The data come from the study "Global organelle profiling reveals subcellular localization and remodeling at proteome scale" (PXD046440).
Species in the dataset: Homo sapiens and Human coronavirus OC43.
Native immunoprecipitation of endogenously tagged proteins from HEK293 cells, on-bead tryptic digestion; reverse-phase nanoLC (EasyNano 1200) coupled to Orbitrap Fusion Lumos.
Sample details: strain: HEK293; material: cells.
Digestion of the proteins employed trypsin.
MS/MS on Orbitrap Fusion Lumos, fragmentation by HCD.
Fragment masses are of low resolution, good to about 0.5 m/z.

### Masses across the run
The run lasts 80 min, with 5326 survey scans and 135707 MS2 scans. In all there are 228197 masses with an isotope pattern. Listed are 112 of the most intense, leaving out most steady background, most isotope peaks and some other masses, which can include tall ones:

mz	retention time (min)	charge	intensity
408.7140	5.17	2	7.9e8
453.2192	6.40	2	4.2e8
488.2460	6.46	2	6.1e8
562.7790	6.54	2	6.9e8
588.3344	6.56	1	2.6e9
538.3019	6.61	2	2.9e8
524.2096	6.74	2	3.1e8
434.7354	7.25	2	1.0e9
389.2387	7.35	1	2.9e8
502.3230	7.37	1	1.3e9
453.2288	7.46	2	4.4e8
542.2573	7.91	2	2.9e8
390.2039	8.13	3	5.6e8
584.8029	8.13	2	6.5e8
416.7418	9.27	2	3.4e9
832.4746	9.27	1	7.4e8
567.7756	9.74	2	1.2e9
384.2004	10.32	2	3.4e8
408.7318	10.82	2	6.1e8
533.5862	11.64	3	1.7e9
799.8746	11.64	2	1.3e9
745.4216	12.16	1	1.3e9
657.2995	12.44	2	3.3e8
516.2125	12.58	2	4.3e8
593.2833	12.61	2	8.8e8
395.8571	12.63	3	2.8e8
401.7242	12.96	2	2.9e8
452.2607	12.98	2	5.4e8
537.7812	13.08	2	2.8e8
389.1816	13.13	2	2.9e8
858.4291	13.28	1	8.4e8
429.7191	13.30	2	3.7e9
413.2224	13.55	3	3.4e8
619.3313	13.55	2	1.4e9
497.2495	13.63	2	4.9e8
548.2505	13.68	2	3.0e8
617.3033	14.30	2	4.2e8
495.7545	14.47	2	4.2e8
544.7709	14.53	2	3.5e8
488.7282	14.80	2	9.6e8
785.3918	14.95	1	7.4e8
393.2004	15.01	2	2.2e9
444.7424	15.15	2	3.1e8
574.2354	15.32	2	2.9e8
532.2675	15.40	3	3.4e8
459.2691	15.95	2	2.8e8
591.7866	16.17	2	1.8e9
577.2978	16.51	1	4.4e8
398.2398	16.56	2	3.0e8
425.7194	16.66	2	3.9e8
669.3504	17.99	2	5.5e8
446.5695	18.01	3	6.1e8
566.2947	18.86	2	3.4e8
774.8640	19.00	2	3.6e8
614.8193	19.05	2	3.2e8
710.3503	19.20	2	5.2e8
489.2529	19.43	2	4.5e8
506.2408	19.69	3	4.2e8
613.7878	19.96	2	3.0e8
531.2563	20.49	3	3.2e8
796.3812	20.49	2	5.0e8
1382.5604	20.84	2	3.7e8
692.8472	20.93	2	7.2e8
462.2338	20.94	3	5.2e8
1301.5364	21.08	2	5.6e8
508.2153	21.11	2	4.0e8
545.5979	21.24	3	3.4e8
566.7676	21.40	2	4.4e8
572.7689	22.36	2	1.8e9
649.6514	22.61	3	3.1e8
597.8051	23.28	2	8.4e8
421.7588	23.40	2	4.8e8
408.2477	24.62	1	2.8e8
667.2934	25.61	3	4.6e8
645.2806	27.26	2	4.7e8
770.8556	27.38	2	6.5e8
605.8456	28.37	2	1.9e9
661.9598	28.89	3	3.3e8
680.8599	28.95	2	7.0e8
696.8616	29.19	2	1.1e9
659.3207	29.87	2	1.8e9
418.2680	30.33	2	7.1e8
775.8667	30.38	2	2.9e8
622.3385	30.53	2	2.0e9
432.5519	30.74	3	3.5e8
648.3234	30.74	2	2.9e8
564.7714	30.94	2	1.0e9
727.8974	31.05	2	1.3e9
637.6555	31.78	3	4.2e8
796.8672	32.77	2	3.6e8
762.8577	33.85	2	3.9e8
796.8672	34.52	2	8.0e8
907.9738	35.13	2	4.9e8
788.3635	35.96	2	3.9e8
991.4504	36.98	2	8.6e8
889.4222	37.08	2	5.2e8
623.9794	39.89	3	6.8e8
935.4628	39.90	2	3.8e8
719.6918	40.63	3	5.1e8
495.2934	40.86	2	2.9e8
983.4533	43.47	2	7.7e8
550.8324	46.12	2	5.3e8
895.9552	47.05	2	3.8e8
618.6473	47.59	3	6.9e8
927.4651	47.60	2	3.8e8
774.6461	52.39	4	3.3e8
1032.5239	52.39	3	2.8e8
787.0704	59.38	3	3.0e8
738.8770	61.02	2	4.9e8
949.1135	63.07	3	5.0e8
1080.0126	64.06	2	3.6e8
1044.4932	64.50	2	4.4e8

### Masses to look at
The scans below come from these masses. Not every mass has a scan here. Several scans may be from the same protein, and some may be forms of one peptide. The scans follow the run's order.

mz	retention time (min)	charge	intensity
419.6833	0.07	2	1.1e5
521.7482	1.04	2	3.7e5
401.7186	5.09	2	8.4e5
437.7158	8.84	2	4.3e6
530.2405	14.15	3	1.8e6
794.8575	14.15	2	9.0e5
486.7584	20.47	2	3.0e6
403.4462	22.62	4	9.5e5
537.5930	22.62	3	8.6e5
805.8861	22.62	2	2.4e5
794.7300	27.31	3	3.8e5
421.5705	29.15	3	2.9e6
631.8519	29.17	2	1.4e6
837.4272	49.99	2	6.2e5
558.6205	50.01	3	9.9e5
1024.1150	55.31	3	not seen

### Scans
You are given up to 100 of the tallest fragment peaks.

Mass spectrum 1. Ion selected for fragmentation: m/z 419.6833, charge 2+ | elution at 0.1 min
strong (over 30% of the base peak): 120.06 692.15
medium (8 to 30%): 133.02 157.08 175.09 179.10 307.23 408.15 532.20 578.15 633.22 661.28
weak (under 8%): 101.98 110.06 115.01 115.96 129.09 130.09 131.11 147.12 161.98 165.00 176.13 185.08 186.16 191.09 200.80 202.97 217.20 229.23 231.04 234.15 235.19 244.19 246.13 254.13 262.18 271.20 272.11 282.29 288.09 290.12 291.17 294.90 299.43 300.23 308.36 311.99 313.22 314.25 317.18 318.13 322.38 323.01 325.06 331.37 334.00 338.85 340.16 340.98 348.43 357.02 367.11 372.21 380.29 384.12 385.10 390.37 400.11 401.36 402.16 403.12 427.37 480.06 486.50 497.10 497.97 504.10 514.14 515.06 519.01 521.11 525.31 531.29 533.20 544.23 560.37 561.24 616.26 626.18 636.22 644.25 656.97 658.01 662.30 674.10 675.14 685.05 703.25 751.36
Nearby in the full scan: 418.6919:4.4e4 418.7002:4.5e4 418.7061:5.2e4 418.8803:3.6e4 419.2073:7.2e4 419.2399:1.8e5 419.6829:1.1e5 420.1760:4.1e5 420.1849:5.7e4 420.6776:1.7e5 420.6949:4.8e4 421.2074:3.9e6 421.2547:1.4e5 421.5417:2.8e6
Match: SDDLTC[Carbamidomethyl]K
ID confidence: confident
Other candidates: -
Assigned peaks:
m/z 129.09: y1-H2O
m/z 147.12: y1
m/z 175.09: a2
m/z 185.08: b2-H2O
m/z 202.97: b2
m/z 307.23: y2
m/z 408.15: y3
m/z 514.14: b5-H2O
m/z 532.20: b5
m/z 533.20: b5 13C
m/z 636.22: y5
m/z 692.15: b6
m/z 751.36: y6

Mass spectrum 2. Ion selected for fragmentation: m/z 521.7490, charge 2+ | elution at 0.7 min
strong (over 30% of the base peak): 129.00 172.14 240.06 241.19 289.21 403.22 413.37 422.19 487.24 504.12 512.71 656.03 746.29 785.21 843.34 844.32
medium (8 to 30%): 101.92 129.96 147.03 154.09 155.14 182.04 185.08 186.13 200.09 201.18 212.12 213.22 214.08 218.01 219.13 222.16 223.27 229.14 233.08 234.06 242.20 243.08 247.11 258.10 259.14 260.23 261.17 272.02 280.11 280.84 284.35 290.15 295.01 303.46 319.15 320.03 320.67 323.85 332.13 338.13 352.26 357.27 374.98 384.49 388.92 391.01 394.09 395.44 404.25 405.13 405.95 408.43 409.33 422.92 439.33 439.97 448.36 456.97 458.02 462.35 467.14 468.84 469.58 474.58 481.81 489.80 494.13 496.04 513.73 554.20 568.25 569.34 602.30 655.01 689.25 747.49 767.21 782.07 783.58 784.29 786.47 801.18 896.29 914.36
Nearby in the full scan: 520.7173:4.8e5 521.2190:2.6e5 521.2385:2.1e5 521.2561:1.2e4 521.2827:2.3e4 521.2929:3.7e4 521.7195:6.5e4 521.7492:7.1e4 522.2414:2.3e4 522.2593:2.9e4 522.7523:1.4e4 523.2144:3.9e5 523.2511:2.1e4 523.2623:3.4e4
Match: no confident match

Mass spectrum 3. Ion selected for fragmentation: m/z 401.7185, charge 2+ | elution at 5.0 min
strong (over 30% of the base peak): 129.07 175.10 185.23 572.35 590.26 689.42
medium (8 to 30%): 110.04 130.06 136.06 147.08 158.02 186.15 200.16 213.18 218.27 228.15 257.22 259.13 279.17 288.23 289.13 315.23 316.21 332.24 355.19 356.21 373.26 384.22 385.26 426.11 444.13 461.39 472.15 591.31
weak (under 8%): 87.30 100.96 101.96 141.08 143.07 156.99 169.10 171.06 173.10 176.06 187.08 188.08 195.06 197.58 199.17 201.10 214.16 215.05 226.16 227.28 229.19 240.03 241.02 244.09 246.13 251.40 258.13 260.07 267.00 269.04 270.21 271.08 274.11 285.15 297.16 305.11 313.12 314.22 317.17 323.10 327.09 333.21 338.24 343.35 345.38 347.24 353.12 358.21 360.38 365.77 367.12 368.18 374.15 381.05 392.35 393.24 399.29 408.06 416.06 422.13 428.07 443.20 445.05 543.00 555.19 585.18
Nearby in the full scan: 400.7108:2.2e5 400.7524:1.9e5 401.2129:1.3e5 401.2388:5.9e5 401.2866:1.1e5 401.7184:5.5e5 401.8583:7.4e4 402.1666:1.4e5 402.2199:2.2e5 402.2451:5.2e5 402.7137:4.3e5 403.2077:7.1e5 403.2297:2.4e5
Match: LVEENAK
ID confidence: confident
Other candidates: -
Assigned peaks:
m/z 129.07: y1-H2O
m/z 147.08: y1
m/z 185.23: a2
m/z 200.16: y2-H2O
m/z 213.18: b2
m/z 218.27: y2
m/z 315.23: y3-NH3
m/z 332.24: y3
m/z 461.39: y4
m/z 590.26: y5
m/z 591.31: y5 13C
m/z 689.42: y6

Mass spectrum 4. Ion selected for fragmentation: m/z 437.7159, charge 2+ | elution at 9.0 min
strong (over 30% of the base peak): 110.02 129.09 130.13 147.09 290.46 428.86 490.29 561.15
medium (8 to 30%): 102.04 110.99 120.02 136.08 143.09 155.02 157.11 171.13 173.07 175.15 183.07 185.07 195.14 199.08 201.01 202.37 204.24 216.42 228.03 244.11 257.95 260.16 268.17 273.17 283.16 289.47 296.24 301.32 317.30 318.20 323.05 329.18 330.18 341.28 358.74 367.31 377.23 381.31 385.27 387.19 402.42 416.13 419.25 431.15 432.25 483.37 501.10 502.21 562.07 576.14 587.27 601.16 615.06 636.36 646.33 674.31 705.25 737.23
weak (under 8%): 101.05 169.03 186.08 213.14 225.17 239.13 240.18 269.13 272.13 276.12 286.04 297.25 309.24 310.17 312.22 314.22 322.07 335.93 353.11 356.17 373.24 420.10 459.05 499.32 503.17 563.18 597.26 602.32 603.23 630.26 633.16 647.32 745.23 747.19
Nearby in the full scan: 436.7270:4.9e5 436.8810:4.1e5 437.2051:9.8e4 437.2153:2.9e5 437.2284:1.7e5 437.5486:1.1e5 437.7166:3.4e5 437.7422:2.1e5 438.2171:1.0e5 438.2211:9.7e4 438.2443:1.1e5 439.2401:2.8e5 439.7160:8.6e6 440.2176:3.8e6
Match: EALAAEDR
ID confidence: confident
Other candidates: -
Assigned peaks:
m/z 102.04: a1
m/z 157.11: y1-H2O
m/z 173.07: a2
m/z 175.15: y1
m/z 183.07: b2-H2O
m/z 201.01: b2
m/z 290.46: y2
m/z 296.24: b3-H2O
m/z 314.22: b3
m/z 367.31: b4-H2O
m/z 385.27: b4
m/z 419.25: y3
m/z 428.86: prec-H2O^2+
m/z 490.29: y4
m/z 561.15: y5
m/z 562.07: y5 13C
m/z 674.31: y6

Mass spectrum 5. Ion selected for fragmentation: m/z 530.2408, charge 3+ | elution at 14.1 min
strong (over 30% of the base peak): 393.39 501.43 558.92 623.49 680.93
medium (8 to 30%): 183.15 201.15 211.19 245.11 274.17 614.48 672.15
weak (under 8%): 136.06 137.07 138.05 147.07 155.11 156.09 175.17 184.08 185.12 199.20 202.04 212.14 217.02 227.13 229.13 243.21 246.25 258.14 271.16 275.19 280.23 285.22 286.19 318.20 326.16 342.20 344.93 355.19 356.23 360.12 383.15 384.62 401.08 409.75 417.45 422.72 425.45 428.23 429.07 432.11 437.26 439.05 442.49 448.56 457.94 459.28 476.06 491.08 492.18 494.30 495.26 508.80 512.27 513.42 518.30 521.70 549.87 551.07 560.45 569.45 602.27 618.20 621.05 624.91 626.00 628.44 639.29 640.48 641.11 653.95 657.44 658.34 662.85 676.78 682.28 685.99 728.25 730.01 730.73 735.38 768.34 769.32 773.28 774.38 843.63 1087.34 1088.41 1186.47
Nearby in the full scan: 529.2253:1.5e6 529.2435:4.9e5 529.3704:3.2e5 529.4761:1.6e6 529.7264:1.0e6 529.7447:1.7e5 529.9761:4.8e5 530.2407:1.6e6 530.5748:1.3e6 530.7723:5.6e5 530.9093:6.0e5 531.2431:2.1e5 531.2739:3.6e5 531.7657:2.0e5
Match: EVDEDSEPEREVR
ID confidence: confident
Other candidates: -
Assigned peaks:
m/z 175.17: y1
m/z 201.15: a2
m/z 211.19: b2-H2O
m/z 229.13: b2
m/z 274.17: y2
m/z 280.23: y4^2+
m/z 326.16: b3-H2O
m/z 393.39: y6^2+
m/z 457.94: y7^2+
m/z 501.43: y8^2+
m/z 558.92: y9^2+
m/z 614.48: y10-H2O^2+
m/z 623.49: y10^2+
m/z 672.15: y11-H2O^2+ or y11-NH3^2+
m/z 680.93: y11^2+

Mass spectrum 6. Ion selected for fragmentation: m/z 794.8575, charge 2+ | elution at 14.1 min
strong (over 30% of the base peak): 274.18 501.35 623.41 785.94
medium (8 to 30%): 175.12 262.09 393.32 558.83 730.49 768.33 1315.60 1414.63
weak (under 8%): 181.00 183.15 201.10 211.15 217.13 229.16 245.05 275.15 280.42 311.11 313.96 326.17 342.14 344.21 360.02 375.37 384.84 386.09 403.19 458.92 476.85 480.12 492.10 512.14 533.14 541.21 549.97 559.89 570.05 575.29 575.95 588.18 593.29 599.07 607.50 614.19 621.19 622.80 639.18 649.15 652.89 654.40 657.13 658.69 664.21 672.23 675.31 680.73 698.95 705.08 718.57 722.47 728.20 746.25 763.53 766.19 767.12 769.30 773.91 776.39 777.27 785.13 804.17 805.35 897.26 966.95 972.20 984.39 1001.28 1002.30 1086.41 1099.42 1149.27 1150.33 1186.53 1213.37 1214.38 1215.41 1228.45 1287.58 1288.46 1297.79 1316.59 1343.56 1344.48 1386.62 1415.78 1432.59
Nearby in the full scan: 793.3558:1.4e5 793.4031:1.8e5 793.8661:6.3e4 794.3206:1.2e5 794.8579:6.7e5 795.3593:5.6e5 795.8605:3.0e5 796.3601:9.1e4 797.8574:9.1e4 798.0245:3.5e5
The same neutral mass as scan 5, in a different charge state and at about the same time. Recurring here: scan 5's b2, y1, y2, y6^2+, y8^2+, y9^2+, y10^2+ and y11^2+.
Match: EVDEDSEPEREVR
ID confidence: confident
Other candidates: -
Assigned peaks:
m/z 175.12: y1
m/z 201.10: a2
m/z 211.15: b2-H2O
m/z 229.16: b2
m/z 274.18: y2
m/z 326.17: b3-H2O
m/z 344.21: b3
m/z 393.32: y6^2+
m/z 403.19: y3
m/z 501.35: y8^2+
m/z 558.83: y9^2+
m/z 623.41: y10^2+
m/z 680.73: y11^2+
m/z 730.49: y12^2+
m/z 768.33: y6-NH3
m/z 769.30: y6-NH3 13C
m/z 776.39: a7
m/z 785.94: prec-H2O^2+
m/z 984.39: y8-NH3
m/z 1002.30: a9
m/z 1099.42: y9-NH3
m/z 1186.53: b10
m/z 1228.45: y10-NH3
m/z 1287.58: a11
m/z 1315.60: b11
m/z 1316.59: b11 13C
m/z 1343.56: y11-NH3
m/z 1344.48: y11-NH3 13C
m/z 1386.62: a12
m/z 1414.63: b12
m/z 1415.78: b12 13C

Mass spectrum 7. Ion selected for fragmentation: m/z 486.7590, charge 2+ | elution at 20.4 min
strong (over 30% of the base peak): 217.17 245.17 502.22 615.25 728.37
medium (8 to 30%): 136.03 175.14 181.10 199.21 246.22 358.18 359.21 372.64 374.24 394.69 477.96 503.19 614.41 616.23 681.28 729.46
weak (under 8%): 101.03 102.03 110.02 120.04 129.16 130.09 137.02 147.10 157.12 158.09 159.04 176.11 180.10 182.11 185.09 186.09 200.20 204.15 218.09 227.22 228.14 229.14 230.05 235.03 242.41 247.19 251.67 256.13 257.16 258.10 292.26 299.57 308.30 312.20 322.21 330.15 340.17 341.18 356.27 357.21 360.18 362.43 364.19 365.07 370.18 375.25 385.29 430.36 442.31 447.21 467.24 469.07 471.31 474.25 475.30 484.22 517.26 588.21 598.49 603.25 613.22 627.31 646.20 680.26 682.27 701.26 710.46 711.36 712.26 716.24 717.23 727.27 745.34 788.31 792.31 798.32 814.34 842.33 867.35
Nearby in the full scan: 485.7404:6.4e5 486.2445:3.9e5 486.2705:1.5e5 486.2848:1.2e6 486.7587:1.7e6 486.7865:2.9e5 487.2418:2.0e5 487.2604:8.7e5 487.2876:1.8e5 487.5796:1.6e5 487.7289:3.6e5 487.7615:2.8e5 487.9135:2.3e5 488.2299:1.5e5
Match: DELLQQAR
ID confidence: confident
Other candidates: -
Assigned peaks:
m/z 175.14: y1
m/z 217.17: a2
m/z 245.17: b2
m/z 330.15: a3
m/z 340.17: b3-H2O
m/z 358.18: b3
m/z 359.21: b3 13C
m/z 374.24: y3
m/z 375.25: y3 13C
m/z 471.31: b4
m/z 477.96: prec-H2O^2+
m/z 502.22: y4
m/z 503.19: y4 13C
m/z 615.25: y5
m/z 616.23: y5 13C
m/z 728.37: y6
m/z 729.46: y6 13C

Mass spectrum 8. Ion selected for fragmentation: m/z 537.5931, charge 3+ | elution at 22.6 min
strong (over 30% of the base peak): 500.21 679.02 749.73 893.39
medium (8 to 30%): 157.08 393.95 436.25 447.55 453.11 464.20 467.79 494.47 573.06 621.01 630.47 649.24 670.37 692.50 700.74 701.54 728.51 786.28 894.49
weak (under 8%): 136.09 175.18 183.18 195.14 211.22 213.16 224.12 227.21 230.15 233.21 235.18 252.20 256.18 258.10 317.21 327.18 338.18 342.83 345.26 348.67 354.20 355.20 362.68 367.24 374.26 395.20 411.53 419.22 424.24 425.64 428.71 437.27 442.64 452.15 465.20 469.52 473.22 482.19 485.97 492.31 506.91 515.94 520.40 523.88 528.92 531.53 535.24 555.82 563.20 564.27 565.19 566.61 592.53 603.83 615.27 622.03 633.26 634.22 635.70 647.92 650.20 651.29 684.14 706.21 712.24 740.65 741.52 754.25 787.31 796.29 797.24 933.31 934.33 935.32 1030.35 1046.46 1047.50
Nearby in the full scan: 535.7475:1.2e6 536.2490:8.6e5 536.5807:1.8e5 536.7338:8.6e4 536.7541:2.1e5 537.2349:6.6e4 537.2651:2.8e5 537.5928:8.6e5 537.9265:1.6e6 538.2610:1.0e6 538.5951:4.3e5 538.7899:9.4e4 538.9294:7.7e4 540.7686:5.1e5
Match: LPC[Carbamidomethyl]GHLFHNSC[Carbamidomethyl]LR
ID confidence: confident
Other candidates: -
Assigned peaks:
m/z 157.08: y1-H2O
m/z 175.18: y1
m/z 211.22: b2
m/z 393.95: y6^2+
m/z 500.21: y12^3+
m/z 523.88: y8^2+
m/z 535.24: y4
m/z 565.19: b5
m/z 621.01: y10^2+
m/z 649.24: y5
m/z 650.20: y5 13C
m/z 700.74: y11^2+
m/z 749.73: y12^2+
m/z 786.28: y6
m/z 787.31: y6 13C
m/z 933.31: y7
m/z 934.33: y7 13C
m/z 1046.46: y8
m/z 1047.50: y8 13C

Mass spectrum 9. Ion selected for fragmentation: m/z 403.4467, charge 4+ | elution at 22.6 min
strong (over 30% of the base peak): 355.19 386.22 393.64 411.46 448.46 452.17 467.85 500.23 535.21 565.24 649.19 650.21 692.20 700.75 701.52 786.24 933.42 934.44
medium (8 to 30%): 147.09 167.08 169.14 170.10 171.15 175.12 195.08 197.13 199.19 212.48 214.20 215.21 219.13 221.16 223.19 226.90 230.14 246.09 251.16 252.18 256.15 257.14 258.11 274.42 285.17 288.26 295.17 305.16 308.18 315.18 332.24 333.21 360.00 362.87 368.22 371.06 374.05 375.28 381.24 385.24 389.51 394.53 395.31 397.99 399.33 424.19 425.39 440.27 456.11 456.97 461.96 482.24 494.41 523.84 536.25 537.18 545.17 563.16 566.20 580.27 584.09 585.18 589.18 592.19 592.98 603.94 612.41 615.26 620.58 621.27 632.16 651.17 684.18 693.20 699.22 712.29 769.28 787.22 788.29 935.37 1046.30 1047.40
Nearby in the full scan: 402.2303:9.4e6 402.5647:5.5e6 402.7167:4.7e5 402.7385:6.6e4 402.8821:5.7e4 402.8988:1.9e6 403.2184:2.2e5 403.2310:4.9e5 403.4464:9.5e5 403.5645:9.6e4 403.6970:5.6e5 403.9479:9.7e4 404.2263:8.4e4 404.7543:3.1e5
The same neutral mass as scan 8, at another charge and at about the same time. The peaks in common include that scan's y4, y5, y6, y6^2+, y7, y8^2+, y11^2+ and y12^3+.
Match: LPC[Carbamidomethyl]GHLFHNSC[Carbamidomethyl]LR
ID confidence: confident
Other candidates: -
Assigned peaks:
m/z 175.12: y1
m/z 288.26: y2
m/z 371.06: b3
m/z 393.64: y6^2+
m/z 448.46: y3
m/z 500.23: y12^3+
m/z 523.84: y8^2+
m/z 535.21: y4
m/z 536.25: y4 13C
m/z 565.24: b5
m/z 566.20: b5 13C
m/z 592.19: y9^2+
m/z 649.19: y5
m/z 650.21: y5 13C
m/z 700.75: y11^2+
m/z 786.24: y6
m/z 787.22: y6 13C
m/z 933.42: y7
m/z 934.44: y7 13C

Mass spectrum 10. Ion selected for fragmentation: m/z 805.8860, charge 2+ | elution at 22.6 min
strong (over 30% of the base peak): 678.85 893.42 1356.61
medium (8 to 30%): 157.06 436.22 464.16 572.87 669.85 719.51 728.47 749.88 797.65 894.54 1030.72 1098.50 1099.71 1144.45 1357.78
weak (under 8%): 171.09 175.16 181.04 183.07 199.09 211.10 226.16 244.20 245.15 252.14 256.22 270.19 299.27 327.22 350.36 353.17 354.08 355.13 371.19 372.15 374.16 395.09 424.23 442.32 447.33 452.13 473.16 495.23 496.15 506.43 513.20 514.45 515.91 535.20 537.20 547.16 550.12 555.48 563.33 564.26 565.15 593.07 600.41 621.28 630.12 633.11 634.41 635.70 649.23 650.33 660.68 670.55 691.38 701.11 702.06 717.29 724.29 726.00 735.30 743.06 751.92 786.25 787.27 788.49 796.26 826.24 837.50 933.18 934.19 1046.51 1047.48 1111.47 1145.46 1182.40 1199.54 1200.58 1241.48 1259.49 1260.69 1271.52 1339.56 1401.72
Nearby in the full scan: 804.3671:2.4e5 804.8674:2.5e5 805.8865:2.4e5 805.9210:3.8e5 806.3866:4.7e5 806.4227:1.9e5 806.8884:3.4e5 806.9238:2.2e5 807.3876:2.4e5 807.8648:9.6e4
Same neutral mass as scan 8, at another charge and at about the same time. The peaks in common include scan 8's b2, y1, y4, y5 and y6.
Match: LPC[Carbamidomethyl]GHLFHNSC[Carbamidomethyl]LR
ID confidence: fairly confident
Other candidates: -
Assigned peaks:
m/z 157.06: y1-H2O
m/z 175.16: y1
m/z 183.07: a2
m/z 211.10: b2
m/z 270.19: y2-H2O
m/z 353.17: b3-H2O
m/z 371.19: b3
m/z 535.20: y4
m/z 537.20: a5
m/z 547.16: b5-H2O
m/z 649.23: y5
m/z 786.25: y6

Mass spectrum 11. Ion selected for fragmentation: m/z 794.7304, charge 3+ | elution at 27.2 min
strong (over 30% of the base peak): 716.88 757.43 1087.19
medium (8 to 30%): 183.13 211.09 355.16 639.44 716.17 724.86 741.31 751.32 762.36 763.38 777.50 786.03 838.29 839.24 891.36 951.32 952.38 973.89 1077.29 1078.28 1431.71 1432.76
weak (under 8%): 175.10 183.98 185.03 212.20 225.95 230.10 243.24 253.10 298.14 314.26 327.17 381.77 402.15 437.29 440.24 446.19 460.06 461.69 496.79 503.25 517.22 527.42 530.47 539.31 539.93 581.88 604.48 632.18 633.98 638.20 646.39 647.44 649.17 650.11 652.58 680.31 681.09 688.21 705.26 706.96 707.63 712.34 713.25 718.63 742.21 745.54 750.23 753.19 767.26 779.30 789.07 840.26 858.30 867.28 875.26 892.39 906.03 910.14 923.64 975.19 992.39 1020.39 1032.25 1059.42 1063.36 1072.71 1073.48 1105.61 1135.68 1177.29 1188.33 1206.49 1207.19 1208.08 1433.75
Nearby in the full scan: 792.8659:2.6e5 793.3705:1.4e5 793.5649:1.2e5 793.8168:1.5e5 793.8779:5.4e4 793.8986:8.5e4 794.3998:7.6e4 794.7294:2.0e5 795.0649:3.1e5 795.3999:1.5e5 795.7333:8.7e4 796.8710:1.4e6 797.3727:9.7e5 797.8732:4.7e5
Match: LPPQTLEGDPGAEGEEGTTTVRK
ID confidence: confident
Other candidates: -
Assigned peaks:
m/z 183.13: a2
m/z 211.09: b2
m/z 402.15: y3
m/z 503.25: y4
m/z 639.44: y12^2+
m/z 705.26: y6
m/z 716.17: y14^2+
m/z 724.86: y21^3+
m/z 751.32: a7 or y22-H2O^3+
m/z 757.43: y22^3+
m/z 762.36: y7
m/z 763.38: y7 13C
m/z 779.30: b7
m/z 891.36: y8
m/z 892.39: y8 13C
m/z 951.32: b9
m/z 973.89: y19^2+
m/z 1020.39: y9
m/z 1059.42: y10-H2O
m/z 1077.29: y10
m/z 1206.49: y11
m/z 1431.71: y14
m/z 1432.76: y14 13C

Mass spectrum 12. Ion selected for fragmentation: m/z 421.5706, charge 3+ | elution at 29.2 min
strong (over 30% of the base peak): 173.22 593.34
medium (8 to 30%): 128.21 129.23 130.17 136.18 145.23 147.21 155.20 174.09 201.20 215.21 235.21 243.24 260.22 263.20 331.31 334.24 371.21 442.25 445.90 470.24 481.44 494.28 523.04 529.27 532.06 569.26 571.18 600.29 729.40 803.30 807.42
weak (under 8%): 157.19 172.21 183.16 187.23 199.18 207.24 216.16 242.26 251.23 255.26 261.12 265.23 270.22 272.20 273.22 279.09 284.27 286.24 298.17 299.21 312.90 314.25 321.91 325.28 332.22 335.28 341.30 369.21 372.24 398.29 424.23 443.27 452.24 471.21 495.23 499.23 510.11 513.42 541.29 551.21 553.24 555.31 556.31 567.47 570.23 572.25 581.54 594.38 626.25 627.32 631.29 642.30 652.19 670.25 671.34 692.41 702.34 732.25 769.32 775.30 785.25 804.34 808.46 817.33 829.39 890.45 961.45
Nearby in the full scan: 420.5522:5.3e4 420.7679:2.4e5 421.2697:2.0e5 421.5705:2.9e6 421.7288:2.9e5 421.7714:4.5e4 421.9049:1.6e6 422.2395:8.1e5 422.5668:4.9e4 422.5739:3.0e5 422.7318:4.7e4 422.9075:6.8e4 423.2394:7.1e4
Match: EAFEKEVGIIK
ID confidence: fairly confident
Other candidates: -
Assigned peaks:
m/z 129.23: y1-H2O
m/z 147.21: y1
m/z 173.22: a2
m/z 201.20: b2
m/z 243.24: y2-NH3
m/z 260.22: y2
m/z 263.20: y7^3+
m/z 445.90: b8^2+
m/z 523.04: y9-H2O^2+
m/z 529.27: y5
m/z 532.06: y9^2+
m/z 890.45: b8

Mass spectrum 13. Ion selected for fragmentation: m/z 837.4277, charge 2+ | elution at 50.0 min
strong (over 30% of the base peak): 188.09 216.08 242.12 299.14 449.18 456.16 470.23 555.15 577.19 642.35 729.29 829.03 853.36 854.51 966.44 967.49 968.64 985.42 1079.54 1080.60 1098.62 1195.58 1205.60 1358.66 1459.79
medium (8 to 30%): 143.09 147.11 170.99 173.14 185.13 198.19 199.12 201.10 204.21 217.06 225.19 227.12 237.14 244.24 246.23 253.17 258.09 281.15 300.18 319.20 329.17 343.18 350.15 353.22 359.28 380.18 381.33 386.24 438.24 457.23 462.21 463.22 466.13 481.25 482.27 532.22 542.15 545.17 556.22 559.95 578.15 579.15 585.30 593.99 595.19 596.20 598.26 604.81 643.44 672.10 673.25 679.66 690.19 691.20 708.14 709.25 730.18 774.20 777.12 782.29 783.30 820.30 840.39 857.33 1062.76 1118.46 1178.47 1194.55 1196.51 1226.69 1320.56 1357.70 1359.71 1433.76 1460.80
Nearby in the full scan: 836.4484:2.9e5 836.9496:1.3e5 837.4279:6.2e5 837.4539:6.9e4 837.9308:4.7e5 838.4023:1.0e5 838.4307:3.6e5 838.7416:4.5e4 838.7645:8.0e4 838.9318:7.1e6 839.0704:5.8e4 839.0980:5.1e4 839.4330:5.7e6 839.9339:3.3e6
Match: NTTYDLIANIVHDGK
ID confidence: confident
Other candidates: -
Assigned peaks:
m/z 147.11: y1
m/z 188.09: a2
m/z 204.21: y2
m/z 216.08: b2
m/z 299.14: b3-H2O
m/z 319.20: y3
m/z 456.16: y4
m/z 457.23: y4 13C
m/z 462.21: b4-H2O
m/z 555.15: y5
m/z 577.19: b5-H2O
m/z 595.19: b5
m/z 690.19: b6-H2O
m/z 708.14: b6
m/z 782.29: y7
m/z 853.36: y8
m/z 966.44: y9
m/z 1079.54: y10
m/z 1080.60: y10 13C
m/z 1194.55: y11
m/z 1357.70: y12

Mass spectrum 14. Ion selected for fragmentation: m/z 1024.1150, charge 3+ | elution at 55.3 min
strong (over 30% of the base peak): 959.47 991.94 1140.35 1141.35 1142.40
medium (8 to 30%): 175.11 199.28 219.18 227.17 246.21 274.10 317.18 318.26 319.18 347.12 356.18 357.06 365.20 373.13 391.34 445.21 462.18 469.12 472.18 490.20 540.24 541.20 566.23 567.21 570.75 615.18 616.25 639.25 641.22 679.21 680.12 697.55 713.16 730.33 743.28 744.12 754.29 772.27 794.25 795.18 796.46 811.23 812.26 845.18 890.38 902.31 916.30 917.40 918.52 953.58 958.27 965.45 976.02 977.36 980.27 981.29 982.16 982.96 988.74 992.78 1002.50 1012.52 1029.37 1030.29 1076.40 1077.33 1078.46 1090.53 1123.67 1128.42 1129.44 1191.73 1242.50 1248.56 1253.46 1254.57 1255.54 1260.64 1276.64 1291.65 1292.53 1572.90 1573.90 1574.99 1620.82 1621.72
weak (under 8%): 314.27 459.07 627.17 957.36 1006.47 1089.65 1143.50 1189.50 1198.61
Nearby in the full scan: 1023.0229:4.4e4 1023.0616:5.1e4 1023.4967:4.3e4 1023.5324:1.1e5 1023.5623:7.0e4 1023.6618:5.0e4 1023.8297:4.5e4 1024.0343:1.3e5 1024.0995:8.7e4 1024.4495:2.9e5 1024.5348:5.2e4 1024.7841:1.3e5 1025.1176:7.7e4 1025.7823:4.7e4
Match: FAVATPEELAVNNDDC[Carbamidomethyl]AIC[Carbamidomethyl]WDSM[Oxidation]QAAR
ID confidence: confident
Other candidates: -
Assigned peaks:
m/z 175.11: y1
m/z 246.21: y2
m/z 317.18: y3
m/z 445.21: y4
m/z 462.18: a5
m/z 472.18: b5-H2O
m/z 490.20: b5
m/z 570.75: y9^2+
m/z 627.17: y10^2+
m/z 679.21: y6
m/z 794.25: y7
m/z 795.18: y7 13C
m/z 980.27: y8
m/z 981.29: y8 13C
m/z 1029.37: b10
m/z 1030.29: b10 13C
m/z 1128.42: b11
m/z 1140.35: y9
m/z 1242.50: b12 or y21^2+
m/z 1253.46: y10
m/z 1254.57: y10 13C

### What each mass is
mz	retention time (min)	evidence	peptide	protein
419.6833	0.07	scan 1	SDDLTC[Carbamidomethyl]K	PARS2
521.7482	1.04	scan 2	unlabelled	-
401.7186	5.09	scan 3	LVEENAK	UACA
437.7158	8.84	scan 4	EALAAEDR	TRIP11
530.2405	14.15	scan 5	EVDEDSEPEREVR	USP39
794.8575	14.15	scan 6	EVDEDSEPEREVR	USP39
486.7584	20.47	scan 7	DELLQQAR	AMFR
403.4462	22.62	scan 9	LPC[Carbamidomethyl]GHLFHNSC[Carbamidomethyl]LR	AMFR
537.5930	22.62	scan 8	LPC[Carbamidomethyl]GHLFHNSC[Carbamidomethyl]LR	AMFR
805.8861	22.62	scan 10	LPC[Carbamidomethyl]GHLFHNSC[Carbamidomethyl]LR	AMFR
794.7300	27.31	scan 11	LPPQTLEGDPGAEGEEGTTTVRK	MEPCE
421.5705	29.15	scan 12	EAFEKEVGIIK	UACA
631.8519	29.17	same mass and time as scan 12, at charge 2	EAFEKEVGIIK	UACA
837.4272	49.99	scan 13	NTTYDLIANIVHDGK	USP39
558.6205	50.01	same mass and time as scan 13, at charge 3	NTTYDLIANIVHDGK	USP39
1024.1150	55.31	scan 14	FAVATPEELAVNNDDC[Carbamidomethyl]AIC[Carbamidomethyl]WDSM[Oxidation]QAAR	AMFR

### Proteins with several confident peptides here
- Scans 3 and 12: 2 peptides of Uveal autoantigen with coiled-coil domains and ankyrin repeats (UACA, Q9BZF9). These scans cover residues 1089-1095 and 1174-1184 of its 1416 residues.
- Scans 5, 6 and 13: 2 peptides of Ubiquitin carboxyl-terminal hydrolase 39 (USP39, Q53GS9). These scans cover residues 77-89 and 494-508 of its 565 residues.
- Scans 7, 8, 9, 10 and 14: 3 peptides of E3 ubiquitin-protein ligase AMFR (AMFR, Q9UKV5). These scans cover residues 326-352, 354-366 and 587-594 of its 643 residues.